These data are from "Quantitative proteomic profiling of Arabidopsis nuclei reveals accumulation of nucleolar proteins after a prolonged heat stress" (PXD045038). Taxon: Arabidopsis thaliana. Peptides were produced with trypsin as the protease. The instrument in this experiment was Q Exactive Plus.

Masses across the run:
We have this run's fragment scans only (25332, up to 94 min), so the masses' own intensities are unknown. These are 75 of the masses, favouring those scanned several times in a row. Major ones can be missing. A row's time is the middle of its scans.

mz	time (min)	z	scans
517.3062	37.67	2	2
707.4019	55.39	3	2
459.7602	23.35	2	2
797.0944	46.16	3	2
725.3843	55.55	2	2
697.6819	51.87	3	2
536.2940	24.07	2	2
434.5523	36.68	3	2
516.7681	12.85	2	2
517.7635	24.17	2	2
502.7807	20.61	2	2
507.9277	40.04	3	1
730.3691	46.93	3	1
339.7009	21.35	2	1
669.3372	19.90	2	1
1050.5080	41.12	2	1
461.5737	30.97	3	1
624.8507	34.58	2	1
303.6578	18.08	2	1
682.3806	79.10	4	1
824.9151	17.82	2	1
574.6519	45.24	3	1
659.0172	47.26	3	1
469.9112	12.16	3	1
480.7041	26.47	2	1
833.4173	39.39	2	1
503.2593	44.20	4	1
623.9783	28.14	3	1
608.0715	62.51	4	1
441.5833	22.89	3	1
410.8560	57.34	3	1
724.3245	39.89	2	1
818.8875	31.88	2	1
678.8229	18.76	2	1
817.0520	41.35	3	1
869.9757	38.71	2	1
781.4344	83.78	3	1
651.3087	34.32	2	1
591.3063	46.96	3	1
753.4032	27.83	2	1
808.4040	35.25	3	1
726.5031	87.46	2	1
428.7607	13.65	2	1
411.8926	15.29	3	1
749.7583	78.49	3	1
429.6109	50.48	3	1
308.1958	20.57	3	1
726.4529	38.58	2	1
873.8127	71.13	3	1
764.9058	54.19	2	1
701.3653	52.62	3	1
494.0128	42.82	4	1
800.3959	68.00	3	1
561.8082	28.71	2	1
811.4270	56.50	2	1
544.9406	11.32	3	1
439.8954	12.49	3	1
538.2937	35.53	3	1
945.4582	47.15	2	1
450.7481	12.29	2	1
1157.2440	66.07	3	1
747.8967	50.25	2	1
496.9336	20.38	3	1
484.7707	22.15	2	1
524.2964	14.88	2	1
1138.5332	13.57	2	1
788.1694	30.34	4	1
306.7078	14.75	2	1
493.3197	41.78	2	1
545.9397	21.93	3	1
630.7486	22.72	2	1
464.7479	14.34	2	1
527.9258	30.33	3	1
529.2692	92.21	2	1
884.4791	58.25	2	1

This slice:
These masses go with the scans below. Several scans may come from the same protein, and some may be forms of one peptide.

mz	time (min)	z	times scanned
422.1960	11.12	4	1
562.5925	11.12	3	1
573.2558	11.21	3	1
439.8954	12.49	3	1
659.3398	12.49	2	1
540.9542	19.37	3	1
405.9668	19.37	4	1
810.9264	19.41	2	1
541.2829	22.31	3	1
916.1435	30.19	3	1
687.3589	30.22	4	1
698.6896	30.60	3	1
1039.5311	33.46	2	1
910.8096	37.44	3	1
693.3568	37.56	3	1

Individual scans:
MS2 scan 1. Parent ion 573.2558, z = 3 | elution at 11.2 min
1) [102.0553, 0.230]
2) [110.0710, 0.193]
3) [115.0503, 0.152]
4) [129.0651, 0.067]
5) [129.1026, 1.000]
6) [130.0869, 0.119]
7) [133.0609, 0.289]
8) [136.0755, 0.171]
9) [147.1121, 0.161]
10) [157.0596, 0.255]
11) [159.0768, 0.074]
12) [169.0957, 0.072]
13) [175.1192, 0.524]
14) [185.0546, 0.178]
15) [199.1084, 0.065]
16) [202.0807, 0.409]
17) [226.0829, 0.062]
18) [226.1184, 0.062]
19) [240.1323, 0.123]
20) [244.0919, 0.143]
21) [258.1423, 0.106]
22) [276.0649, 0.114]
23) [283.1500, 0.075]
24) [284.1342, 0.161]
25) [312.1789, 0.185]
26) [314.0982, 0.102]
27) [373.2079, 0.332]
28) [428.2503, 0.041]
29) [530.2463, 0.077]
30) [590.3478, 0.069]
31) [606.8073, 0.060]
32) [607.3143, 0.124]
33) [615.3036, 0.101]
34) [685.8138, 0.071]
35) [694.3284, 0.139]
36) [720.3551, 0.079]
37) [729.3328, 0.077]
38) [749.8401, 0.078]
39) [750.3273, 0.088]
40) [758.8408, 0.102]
Putative IDs: {"SNENEEKNDKW[Dioxidation]HR": "uncertain"}
Peak annotations:
y1	175.1192
b2	202.0807
immonium E	102.0553
immonium H	110.0710
y2	312.1789
b2-NH3	185.0546
y10^2	694.3284
b3-NH3	314.0982
y11^2	758.8408
y11-NH3^2	750.3273
y11-H2O^2	749.8401
y3	530.2463
y10-NH3^2	685.8138

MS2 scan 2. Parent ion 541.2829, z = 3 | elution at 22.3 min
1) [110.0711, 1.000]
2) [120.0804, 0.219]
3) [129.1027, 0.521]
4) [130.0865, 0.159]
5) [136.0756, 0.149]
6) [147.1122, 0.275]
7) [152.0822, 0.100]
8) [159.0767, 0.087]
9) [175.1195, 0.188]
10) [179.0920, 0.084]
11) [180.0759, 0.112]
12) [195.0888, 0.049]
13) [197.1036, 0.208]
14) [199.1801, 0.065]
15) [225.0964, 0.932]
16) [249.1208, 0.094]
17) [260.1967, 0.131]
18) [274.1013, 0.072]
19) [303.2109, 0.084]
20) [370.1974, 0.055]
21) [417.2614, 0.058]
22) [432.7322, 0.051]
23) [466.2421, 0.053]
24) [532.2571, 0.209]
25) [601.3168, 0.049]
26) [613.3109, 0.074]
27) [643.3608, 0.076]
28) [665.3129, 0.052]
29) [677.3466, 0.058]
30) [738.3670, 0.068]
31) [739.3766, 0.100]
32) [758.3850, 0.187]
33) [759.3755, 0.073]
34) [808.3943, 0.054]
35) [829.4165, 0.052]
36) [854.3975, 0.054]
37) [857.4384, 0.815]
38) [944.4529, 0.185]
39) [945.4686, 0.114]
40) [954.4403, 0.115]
Putative IDs: {"FRLPEN[Deamidated]AKM[Oxidation]EEIK": "secure"}
Peak annotations:
y1-H2O	129.1027
y1	147.1122
immonium F	120.0804
b6	758.3850
y1-NH3	130.0865
y2	260.1967
b5	643.3608
b12^2	738.3670
b3	417.2614
y5	665.3129
b7	829.4165
y7^2	432.7322
y5-CH4SO	601.3168

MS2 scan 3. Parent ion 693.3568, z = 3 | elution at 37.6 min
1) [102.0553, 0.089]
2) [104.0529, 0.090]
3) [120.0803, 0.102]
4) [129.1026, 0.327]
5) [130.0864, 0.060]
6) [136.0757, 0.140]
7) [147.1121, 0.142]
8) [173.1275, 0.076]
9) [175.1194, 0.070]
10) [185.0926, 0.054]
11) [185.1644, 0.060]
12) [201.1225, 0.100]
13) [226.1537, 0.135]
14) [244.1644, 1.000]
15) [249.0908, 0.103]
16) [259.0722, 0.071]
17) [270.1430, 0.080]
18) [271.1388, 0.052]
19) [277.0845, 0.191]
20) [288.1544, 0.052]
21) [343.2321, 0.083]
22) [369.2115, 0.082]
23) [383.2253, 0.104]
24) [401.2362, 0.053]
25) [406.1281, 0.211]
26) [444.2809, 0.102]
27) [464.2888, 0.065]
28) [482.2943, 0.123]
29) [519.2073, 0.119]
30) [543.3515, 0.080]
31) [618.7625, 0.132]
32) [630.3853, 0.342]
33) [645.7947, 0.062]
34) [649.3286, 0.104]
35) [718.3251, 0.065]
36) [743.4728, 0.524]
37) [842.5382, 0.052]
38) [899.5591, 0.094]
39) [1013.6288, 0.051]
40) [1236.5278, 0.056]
Putative IDs: {"M[Oxidation]EEIKASMENGVLSVTVPK": "secure"}
Peak annotations:
y2	244.1644
y7	743.4728
y6	630.3853
y1-H2O	129.1026
b3	406.1281
b2	277.0845
y1	147.1121
y2-H2O	226.1537
b11^2	618.7625
b4	519.2073
a2	249.0908
y4	444.2809
int(LS)	201.1225
y9	899.5591
immonium M	104.0529
immonium E	102.0553
y3	343.2321
y5	543.3515
int(SVT-H2O)	270.1430
int(LS-CO)	173.1275
b2-H2O	259.0722
y1-NH3	130.0864
b11	1236.5278
int(LSVT)	401.2362
y8	842.5382
int(SVT)	288.1544
int(NGV)	271.1388

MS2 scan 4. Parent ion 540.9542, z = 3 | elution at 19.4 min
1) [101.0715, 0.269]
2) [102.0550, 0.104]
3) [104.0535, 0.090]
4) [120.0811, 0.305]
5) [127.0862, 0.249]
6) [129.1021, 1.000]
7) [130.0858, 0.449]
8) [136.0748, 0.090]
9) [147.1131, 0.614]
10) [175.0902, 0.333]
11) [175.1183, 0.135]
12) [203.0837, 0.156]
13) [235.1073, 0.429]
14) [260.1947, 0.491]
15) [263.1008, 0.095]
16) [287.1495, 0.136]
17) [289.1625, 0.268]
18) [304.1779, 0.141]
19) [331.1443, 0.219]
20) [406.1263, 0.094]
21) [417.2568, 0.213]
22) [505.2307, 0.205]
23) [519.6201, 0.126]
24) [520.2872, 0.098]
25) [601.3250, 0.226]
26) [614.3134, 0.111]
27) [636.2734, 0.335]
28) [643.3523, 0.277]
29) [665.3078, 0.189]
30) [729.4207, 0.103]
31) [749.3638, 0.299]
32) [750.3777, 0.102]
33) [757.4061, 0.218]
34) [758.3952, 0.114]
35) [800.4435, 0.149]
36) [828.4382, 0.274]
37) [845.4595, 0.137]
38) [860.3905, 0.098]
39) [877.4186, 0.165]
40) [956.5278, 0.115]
Relative to scan 2, this peptide measures about 0.99 Da lighter. Shared peaks include scan 2's b3, b5, y1, y2 and y5. Shifted by that mass: that scan's b6 to 757.4061, b7 to 828.4382.
Putative IDs: {"FRLPENAKM[Oxidation]EEIK": "secure"}
Peak annotations:
y1-H2O	129.1021
y1	147.1131
y2	260.1947
y1-NH3	130.0858
immonium F	120.0811
b5	643.3523
b7	828.4382
b6	757.4061
b3	417.2568
y5	665.3078
a7	800.4435
b2	304.1779
b2-NH3	287.1495
p-CH4SO^3	519.6201
b8	956.5278
immonium E	102.0550
int(M[Oxidation]EE)	406.1263
immonium M	104.0535

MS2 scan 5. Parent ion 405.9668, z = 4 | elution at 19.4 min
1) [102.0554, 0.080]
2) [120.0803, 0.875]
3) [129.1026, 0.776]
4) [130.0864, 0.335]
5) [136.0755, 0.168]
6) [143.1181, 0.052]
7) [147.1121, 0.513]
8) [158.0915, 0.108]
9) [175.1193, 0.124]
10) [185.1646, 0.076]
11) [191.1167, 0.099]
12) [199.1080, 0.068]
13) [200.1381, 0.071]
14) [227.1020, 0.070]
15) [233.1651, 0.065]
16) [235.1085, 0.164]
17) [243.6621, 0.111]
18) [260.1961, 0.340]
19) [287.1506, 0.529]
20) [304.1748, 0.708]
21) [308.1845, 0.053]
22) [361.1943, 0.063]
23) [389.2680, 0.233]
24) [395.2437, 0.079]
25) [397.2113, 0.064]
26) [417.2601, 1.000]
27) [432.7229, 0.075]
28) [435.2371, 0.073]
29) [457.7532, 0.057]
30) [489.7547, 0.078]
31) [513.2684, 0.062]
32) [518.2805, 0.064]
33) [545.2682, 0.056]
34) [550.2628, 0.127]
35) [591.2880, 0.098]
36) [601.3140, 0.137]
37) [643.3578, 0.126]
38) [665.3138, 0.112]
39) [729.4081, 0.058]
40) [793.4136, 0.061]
Same neutral mass as scan 4, at another charge and at about the same time. Recurring here: scan 4's b2, b3, b5, y1, y2 and y5.
Putative IDs: {"FRLPENAKM[Oxidation]EEIK": "secure"}
Peak annotations:
b3	417.2601
immonium F	120.0803
y1-H2O	129.1026
b2	304.1748
b2-NH3	287.1506
y1	147.1121
y2	260.1961
y1-NH3	130.0864
a3	389.2680
y5-CH4SO	601.3140
b5	643.3578
y5	665.3138
immonium E	102.0554
y8^2	489.7547
y7^2	432.7229
int(AK)	200.1381
int(PE)	227.1020
int(PE-CO)	199.1080
y4	518.2805
y6^2	397.2113
y6	793.4136
y6-CH4SO	729.4081
y9-H2O^2	545.2682

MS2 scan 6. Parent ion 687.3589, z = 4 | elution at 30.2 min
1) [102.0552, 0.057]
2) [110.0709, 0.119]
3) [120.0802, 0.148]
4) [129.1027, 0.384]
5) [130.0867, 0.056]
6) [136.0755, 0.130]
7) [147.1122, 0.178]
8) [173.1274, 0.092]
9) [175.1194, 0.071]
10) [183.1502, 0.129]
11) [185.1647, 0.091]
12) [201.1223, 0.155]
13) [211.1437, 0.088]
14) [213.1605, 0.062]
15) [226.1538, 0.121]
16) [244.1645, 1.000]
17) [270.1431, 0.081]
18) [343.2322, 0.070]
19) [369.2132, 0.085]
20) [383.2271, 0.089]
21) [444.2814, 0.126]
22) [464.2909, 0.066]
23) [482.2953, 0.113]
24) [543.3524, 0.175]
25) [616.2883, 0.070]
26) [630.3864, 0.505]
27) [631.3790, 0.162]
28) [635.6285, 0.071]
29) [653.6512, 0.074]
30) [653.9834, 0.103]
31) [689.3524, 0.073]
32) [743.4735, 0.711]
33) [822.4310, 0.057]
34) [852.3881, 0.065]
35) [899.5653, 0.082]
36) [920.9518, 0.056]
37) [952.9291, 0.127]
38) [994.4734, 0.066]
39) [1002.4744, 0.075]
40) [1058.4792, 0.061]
Compared with scan 3, this peptide measures about 668.36 Da heavier. Shared peaks include scan 3's y1, y2, y3, y4, y5, y6, y7 and y9. Moved by the same mass, divided by the ion's charge: that scan's b11^2 to 952.9291 (b17^2 here).
Putative IDs: {"LPENAKM[Oxidation]EEIKASM[Oxidation]ENGVLSVTVPK": "probable"}
Peak annotations:
y2	244.1645
y7	743.4735
y6	630.3864
y1-H2O	129.1027
y1	147.1122
y5	543.3524
int(LS)	201.1223
a2	183.1502
b17^2	952.9291
y4	444.2814
y2-H2O	226.1538
int(LS-CO)	173.1274
int(VL-CO)	185.1647
b2	211.1437
y9	899.5653
b18^2	1002.4744
b17^3	635.6285
y3	343.2322
int(VL)	213.1605
b9	1058.4792
immonium E	102.0552
y1-NH3	130.0867

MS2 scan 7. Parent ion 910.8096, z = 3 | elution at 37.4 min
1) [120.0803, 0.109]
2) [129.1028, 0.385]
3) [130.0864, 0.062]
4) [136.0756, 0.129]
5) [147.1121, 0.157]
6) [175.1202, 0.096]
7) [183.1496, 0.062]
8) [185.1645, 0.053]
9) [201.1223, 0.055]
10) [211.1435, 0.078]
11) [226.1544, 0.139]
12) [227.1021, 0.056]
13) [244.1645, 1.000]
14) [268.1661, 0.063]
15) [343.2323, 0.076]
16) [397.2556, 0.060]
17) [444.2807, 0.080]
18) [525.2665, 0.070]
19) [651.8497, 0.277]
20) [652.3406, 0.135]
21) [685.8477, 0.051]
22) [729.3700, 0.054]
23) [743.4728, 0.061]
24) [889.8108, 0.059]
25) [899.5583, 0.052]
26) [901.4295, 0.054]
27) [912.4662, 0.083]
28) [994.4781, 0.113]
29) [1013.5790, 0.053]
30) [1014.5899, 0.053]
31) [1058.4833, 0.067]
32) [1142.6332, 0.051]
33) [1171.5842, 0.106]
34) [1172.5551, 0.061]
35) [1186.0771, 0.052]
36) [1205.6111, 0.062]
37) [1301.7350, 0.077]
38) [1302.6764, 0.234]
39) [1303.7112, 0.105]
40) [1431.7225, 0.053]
Against scan 6, this peptide measures about 16.00 Da lighter. The peaks in common include that scan's b2, b9, y1, y2, y3, y4, y7 and y9. Moved by the same mass, divided by the ion's charge: that scan's b18^2 to 994.4781.
Putative IDs: {"LPENAKM[Oxidation]EEIKASMENGVLSVTVPK": "secure"}
Peak annotations:
y2	244.1645
y1-H2O	129.1028
y1	147.1121
y2-H2O	226.1544
b18^2	994.4781
b10	1171.5842
y4	444.2807
b2	211.1435
y3	343.2323
b5	525.2665
b9	1058.4833
a2	183.1496
y1-NH3	130.0864
y7	743.4728
int(PE)	227.1021
int(LS)	201.1223
b13^2	729.3700
y10+i	1014.5899
y10	1013.5790
b22-NH3^2	1186.0771
y9	899.5583
y11	1142.6332
b12^2	685.8477

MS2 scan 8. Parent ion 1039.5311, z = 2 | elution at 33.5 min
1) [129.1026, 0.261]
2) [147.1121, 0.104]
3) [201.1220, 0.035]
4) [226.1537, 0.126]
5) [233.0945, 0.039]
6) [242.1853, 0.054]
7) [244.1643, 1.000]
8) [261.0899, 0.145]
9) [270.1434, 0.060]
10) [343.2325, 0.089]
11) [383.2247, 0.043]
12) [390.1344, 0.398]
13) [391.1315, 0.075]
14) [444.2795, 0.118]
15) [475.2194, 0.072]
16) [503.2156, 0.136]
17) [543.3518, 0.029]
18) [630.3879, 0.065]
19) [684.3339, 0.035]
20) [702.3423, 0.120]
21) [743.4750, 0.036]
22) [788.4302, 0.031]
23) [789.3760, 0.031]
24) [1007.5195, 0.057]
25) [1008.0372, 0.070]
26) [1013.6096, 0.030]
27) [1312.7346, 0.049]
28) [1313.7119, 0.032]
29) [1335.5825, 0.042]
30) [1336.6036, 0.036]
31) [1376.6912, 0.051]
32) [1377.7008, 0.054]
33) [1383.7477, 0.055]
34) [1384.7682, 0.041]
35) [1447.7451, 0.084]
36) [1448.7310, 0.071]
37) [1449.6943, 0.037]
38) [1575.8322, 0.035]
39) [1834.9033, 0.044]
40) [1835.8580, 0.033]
Same neutral mass as scan 3, at another charge, but 4 min earlier. A modification may sit on another residue here, which would move the fragments between the two sites. Shared peaks include scan 3's y1, y2, y3, y4, y5, y6 and y7.
Putative IDs: {"MEEIKASM[Oxidation]ENGVLSVTVPK": "secure"}
Peak annotations:
y2	244.1643
b3	390.1344
y1-H2O	129.1026
b2	261.0899
b4	503.2156
y2-H2O	226.1537
b6	702.3423
y4	444.2795
y1	147.1121
y3	343.2325
y14	1447.7451
a4	475.2194
y6	630.3879
y14-CH4SO	1383.7477
int(IK)	242.1853
y13+i	1377.7008
y13	1376.6912
b17	1834.9033
b12	1335.5825
a2	233.0945
y7	743.4750
y15	1575.8322
int(LS)	201.1220
b6-H2O	684.3339
b7	789.3760
y15^2	788.4302
y10	1013.6096
y5	543.3518

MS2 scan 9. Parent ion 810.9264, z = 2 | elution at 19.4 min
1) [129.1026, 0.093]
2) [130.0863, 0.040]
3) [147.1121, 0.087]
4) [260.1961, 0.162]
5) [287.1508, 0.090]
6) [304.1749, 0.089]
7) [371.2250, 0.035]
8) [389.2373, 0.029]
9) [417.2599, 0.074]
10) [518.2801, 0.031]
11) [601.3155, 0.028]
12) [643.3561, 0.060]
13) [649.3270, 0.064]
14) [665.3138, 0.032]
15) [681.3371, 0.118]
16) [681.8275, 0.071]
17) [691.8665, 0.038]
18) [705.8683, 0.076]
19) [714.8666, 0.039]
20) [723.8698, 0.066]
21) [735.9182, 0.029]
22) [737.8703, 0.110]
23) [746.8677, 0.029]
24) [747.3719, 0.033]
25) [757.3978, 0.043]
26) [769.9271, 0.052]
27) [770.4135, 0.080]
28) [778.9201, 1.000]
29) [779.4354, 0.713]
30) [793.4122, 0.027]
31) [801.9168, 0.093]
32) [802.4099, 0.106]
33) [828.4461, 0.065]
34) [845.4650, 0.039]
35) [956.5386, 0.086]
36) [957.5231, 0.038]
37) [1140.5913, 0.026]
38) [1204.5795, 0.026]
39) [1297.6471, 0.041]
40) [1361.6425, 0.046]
Same neutral mass as scan 5, at another charge and at about the same time. The peaks in common include that scan's b2, b3, b5, y1, y2, y4, y5 and y6.
Putative IDs: {"FRLPENAKM[Oxidation]EEIK": "secure"}
Peak annotations:
p-CH4SO^2	778.9201
y2	260.1961
b11^2	681.3371
b12^2	737.8703
p-NH3^2	802.4099
p-H2O^2	801.9168
y1-H2O	129.1026
b2-NH3	287.1508
b2	304.1749
y1	147.1121
b8	956.5386
b3	417.2599
b7	828.4461
b5	643.3561
b11	1361.6425
b6	757.3978
b11-CH4SO	1297.6471
y1-NH3	130.0863
y3-H2O	371.2250
y5	665.3138
y4	518.2801
y3	389.2373
y5-CH4SO	601.3155
y6	793.4122
y10-CH4SO	1140.5913
y10	1204.5795

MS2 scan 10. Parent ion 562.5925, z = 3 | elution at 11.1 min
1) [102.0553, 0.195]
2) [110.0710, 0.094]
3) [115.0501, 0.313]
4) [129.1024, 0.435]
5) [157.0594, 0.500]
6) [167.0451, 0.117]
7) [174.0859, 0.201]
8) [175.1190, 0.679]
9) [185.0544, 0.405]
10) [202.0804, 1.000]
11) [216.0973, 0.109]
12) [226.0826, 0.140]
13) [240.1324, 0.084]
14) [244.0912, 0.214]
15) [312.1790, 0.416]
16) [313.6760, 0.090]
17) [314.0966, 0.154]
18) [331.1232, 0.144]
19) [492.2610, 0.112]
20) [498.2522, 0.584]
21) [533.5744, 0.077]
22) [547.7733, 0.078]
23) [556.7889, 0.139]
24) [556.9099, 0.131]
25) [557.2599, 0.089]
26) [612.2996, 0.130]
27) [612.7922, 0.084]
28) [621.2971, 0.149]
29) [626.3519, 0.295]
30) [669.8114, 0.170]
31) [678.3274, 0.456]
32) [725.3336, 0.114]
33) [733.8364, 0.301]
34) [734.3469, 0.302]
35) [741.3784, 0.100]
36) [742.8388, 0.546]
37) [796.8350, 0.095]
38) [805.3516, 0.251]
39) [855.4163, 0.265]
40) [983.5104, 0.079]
Putative IDs: {"SNENEEKNDKWHR": "secure"}
Peak annotations:
b2	202.0804
y1	175.1190
y3	498.2522
y11^2	742.8388
y10^2	678.3274
y2	312.1790
b2-NH3	185.0544
y11-NH3^2	734.3469
y11-H2O^2	733.8364
y4	626.3519
y6	855.4163
int(NE)	244.0912
a2	174.0859
immonium E	102.0553
y10-NH3^2	669.8114
b3-NH3	314.0966
y9^2	621.2971
b3	331.1232
int(NE-H2O)	226.0826
y8^2	556.7889
p-NH3^3	556.9099
y9-H2O^2	612.2996
y7^2	492.2610
int(NE-CO)	216.0973
y5	741.3784
immonium H	110.0710
y4^2	313.6760
y9-NH3^2	612.7922
y7	983.5104
y8-H2O^2	547.7733

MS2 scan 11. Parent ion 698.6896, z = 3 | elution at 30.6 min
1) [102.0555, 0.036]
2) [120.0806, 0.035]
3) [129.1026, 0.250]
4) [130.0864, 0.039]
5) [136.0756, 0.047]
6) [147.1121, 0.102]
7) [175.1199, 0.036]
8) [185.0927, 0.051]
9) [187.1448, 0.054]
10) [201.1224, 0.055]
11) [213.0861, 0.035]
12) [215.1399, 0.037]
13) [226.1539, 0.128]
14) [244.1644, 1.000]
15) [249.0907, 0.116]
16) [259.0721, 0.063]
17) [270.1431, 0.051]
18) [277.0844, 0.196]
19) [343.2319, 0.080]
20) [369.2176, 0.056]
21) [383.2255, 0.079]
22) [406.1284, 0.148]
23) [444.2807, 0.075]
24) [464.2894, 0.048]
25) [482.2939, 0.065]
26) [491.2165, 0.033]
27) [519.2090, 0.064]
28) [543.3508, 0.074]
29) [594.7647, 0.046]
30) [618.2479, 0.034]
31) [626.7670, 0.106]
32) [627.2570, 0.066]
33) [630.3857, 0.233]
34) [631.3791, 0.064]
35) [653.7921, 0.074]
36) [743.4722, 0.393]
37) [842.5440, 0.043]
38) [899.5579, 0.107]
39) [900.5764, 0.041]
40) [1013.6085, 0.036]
Compared with scan 3, this peptide measures about 16.00 Da heavier. Recurring here: scan 3's y2, y3, y4, y5, y6, y7, y8 and y9. Shifted by that mass, divided by the ion's charge: scan 3's b11^2 to 626.7670.
Putative IDs: {"M[Oxidation]EEIKASM[Oxidation]ENGVLSVTVPK": "secure"}
Peak annotations:
y2	244.1644
y7	743.4722
y1-H2O	129.1026
y6	630.3857
b2	277.0844
b3	406.1284
y2-H2O	226.1539
a2	249.0907
y9	899.5579
b11^2	626.7670
y1	147.1121
y3	343.2319
y4	444.2807
y5	543.3508
b4	519.2090
b2-H2O	259.0721
int(LS)	201.1224
y8	842.5440
y1-NH3	130.0864
y10	1013.6085
immonium E	102.0555
b2-CH4SO	213.0861
b11-NH3^2	618.2479
a4	491.2165

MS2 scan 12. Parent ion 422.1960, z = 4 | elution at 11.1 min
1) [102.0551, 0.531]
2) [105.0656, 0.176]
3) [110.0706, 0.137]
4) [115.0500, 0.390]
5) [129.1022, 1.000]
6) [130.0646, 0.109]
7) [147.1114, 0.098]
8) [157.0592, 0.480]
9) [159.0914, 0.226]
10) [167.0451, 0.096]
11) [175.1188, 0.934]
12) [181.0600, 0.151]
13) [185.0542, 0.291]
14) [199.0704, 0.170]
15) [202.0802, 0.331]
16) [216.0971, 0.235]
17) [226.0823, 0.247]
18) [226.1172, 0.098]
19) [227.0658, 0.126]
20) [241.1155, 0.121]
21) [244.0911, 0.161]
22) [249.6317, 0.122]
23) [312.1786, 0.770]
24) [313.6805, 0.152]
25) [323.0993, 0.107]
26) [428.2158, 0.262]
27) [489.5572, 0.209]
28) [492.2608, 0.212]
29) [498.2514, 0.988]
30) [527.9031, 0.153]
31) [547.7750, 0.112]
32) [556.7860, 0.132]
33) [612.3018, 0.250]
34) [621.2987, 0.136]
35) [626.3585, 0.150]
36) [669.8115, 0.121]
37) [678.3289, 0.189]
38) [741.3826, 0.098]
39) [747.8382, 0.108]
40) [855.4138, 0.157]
Same neutral mass as scan 10, at another charge and at about the same time. Shared peaks include scan 10's y4, y4^2, y5, y6, y7^2, y8^2, y9^2 and y10^2.
Putative IDs: {"SNENEEKNDKWHR": "secure"}
Peak annotations:
y3	498.2514
y1	175.1188
y2	312.1786
immonium E	102.0551
b2	202.0802
b2-NH3	185.0542
y6^2	428.2158
y9-H2O^2	612.3018
int(NE-H2O)	226.0823
int(NE-CO)	216.0971
immonium W	159.0914
y7^2	492.2608
y10^2	678.3289
int(NE)	244.0911
y6	855.4138
y4^2	313.6805
y4	626.3585
immonium H	110.0706
y9^2	621.2987
y8^2	556.7860
y3^2	249.6317
y10-NH3^2	669.8115
y3-NH3^2	241.1155
y8-H2O^2	547.7750
y5	741.3826

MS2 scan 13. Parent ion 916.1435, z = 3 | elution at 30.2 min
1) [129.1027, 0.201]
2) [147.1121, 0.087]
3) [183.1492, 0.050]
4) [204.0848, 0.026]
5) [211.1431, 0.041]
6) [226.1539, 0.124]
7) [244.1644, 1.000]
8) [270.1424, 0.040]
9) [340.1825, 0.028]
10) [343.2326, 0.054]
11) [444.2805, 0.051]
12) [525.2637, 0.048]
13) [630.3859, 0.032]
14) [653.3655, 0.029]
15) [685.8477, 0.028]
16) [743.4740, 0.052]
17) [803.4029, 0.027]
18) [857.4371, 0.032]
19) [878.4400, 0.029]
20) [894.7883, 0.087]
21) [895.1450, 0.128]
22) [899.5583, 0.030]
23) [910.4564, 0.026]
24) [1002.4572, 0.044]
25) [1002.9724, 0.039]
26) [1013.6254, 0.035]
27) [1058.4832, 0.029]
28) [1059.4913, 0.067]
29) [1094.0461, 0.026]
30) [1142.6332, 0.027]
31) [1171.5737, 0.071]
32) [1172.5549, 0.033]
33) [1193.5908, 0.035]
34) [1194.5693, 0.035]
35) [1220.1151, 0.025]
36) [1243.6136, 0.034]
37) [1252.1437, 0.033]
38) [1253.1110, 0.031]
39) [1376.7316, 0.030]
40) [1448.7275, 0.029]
The same neutral mass as scan 6, at another charge and at about the same time. The peaks in common include that scan's b18^2, y1, y2, y3, y4, y6, y7 and y9.
Putative IDs: {"LPENAKM[Oxidation]EEIKASM[Oxidation]ENGVLSVTVPK": "secure"}
Peak annotations:
y2	244.1644
y1-H2O	129.1027
y2-H2O	226.1539
y1	147.1121
b10	1171.5737
y3	343.2326
y7	743.4740
y4	444.2805
a2	183.1492
b5	525.2637
b18^2	1002.4572
b2	211.1431
b22-H2O^2	1193.5908
b23-NH3^2	1243.6136
b23^2	1252.1437
y6	630.3859
y9	899.5583
y13	1376.7316
y24^3	878.4400
b6	653.3655
b9	1058.4832
b3	340.1825
b12^2	685.8477
y11	1142.6332
p-NH3^3	910.4564

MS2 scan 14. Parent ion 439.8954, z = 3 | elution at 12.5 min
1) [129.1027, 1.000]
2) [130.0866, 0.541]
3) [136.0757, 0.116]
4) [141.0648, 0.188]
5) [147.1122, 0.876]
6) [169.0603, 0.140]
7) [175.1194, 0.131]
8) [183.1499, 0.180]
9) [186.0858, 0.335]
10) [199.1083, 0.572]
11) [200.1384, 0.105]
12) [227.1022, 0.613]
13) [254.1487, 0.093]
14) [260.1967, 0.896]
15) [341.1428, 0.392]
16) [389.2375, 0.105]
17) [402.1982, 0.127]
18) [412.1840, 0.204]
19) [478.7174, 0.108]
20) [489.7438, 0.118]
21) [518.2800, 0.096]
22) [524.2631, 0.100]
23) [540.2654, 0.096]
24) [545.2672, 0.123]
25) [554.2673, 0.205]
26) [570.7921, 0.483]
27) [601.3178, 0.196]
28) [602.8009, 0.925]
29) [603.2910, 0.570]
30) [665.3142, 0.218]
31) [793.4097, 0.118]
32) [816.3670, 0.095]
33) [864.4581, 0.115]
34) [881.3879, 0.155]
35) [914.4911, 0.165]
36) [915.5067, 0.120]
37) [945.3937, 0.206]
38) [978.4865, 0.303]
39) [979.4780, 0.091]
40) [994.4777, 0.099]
Relative to scan 5, this peptide measures about 303.17 Da lighter. Recurring here: scan 5's y1, y2, y4, y5, y6 and y8^2.
Putative IDs: {"LPENAKM[Oxidation]EEIK": "secure"}
Peak annotations:
y1-H2O	129.1027
y10^2	602.8009
y2	260.1967
y1	147.1122
int(PE)	227.1022
int(PE-CO)	199.1083
y1-NH3	130.0866
y10-CH4SO^2	570.7921
int(PEN)	341.1428
int(NA)	186.0858
y8	978.4865
y5	665.3142
y9^2	554.2673
int(PENA)	412.1840
y5-CH4SO	601.3178
a2	183.1499
y8-CH4SO	914.4911
y10^3	402.1982
y9-H2O^2	545.2672
y8^2	489.7438
y6	793.4097
y3	389.2375
int(AK)	200.1384
b9-CH4SO	994.4777
y4	518.2800

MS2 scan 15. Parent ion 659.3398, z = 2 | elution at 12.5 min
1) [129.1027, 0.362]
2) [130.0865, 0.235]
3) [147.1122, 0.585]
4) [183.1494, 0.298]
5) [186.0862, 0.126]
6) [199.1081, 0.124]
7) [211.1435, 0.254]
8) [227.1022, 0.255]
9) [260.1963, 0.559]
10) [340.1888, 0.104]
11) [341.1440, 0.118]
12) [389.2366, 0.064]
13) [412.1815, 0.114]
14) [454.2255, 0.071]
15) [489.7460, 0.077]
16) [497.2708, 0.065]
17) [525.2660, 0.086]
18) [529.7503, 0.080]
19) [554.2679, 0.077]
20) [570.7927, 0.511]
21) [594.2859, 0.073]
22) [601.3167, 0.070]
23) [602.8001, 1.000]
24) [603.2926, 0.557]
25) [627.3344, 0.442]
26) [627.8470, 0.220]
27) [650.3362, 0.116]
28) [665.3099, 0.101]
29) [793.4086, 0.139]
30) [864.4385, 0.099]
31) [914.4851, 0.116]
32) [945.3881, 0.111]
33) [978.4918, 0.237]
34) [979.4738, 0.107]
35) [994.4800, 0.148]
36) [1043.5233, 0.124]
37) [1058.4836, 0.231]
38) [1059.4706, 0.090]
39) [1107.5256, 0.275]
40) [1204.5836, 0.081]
The same neutral mass as scan 14, in a different charge state and at about the same time. The peaks in common include that scan's y2, y3, y5, y6, y8, y8^2, y9^2 and y10^2.
Putative IDs: {"LPENAKM[Oxidation]EEIK": "secure"}
Peak annotations:
y10^2	602.8001
y1	147.1122
y2	260.1963
y10-CH4SO^2	570.7927
p-CH4SO^2	627.3344
y1-H2O	129.1027
a2	183.1494
y9	1107.5256
int(PE)	227.1022
b2	211.1435
y8	978.4918
y1-NH3	130.0865
b9	1058.4836
b9-CH4SO	994.4800
y6	793.4086
int(NA)	186.0862
int(PE-CO)	199.1081
int(PEN)	341.1440
p-H2O^2	650.3362
y8-CH4SO	914.4851
int(PENA)	412.1815
b3	340.1888
y5	665.3099
y7	864.4385
b5	525.2660
y10	1204.5836
b9^2	529.7503
y9^2	554.2679
y8^2	489.7460
y10-NH3^2	594.2859
b4	454.2255
y5-CH4SO	601.3167
a5	497.2708
y3	389.2366

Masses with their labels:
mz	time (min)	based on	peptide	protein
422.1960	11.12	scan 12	SNENEEKNDKWHR	HSP17.6C
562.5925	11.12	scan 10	SNENEEKNDKWHR	HSP17.6C
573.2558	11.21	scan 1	SNENEEKNDKW[Dioxidation]HR (only a guess)	HSP17.6C, if the peptide is right
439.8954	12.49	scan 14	LPENAKM[Oxidation]EEIK	HSP17.6C
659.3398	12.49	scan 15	LPENAKM[Oxidation]EEIK	HSP17.6C
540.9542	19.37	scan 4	FRLPENAKM[Oxidation]EEIK	HSP17.6C
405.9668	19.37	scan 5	FRLPENAKM[Oxidation]EEIK	HSP17.6C
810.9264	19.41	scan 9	FRLPENAKM[Oxidation]EEIK	HSP17.6C
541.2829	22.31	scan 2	FRLPEN[Deamidated]AKM[Oxidation]EEIK	HSP17.6C
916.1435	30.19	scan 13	LPENAKM[Oxidation]EEIKASM[Oxidation]ENGVLSVTVPK	HSP17.6C
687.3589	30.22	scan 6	LPENAKM[Oxidation]EEIKASM[Oxidation]ENGVLSVTVPK	HSP17.6C
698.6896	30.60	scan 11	M[Oxidation]EEIKASM[Oxidation]ENGVLSVTVPK	HSP17.6C
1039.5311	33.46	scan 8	MEEIKASM[Oxidation]ENGVLSVTVPK	HSP17.6C
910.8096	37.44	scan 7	LPENAKM[Oxidation]EEIKASMENGVLSVTVPK	HSP17.6C
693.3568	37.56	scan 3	M[Oxidation]EEIKASMENGVLSVTVPK	HSP17.6C

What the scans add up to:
- Scans 2, 3, 4, 5, 6, 7, 8, 9, 10, 11, 12, 13, 14 and 15: 5 peptides of 17.6 kDa class I heat shock protein 3 (HSP17.6C, P13853). These scans cover residues 92-104 and 116-142 of its 157 residues. Scan 1 may belong here too.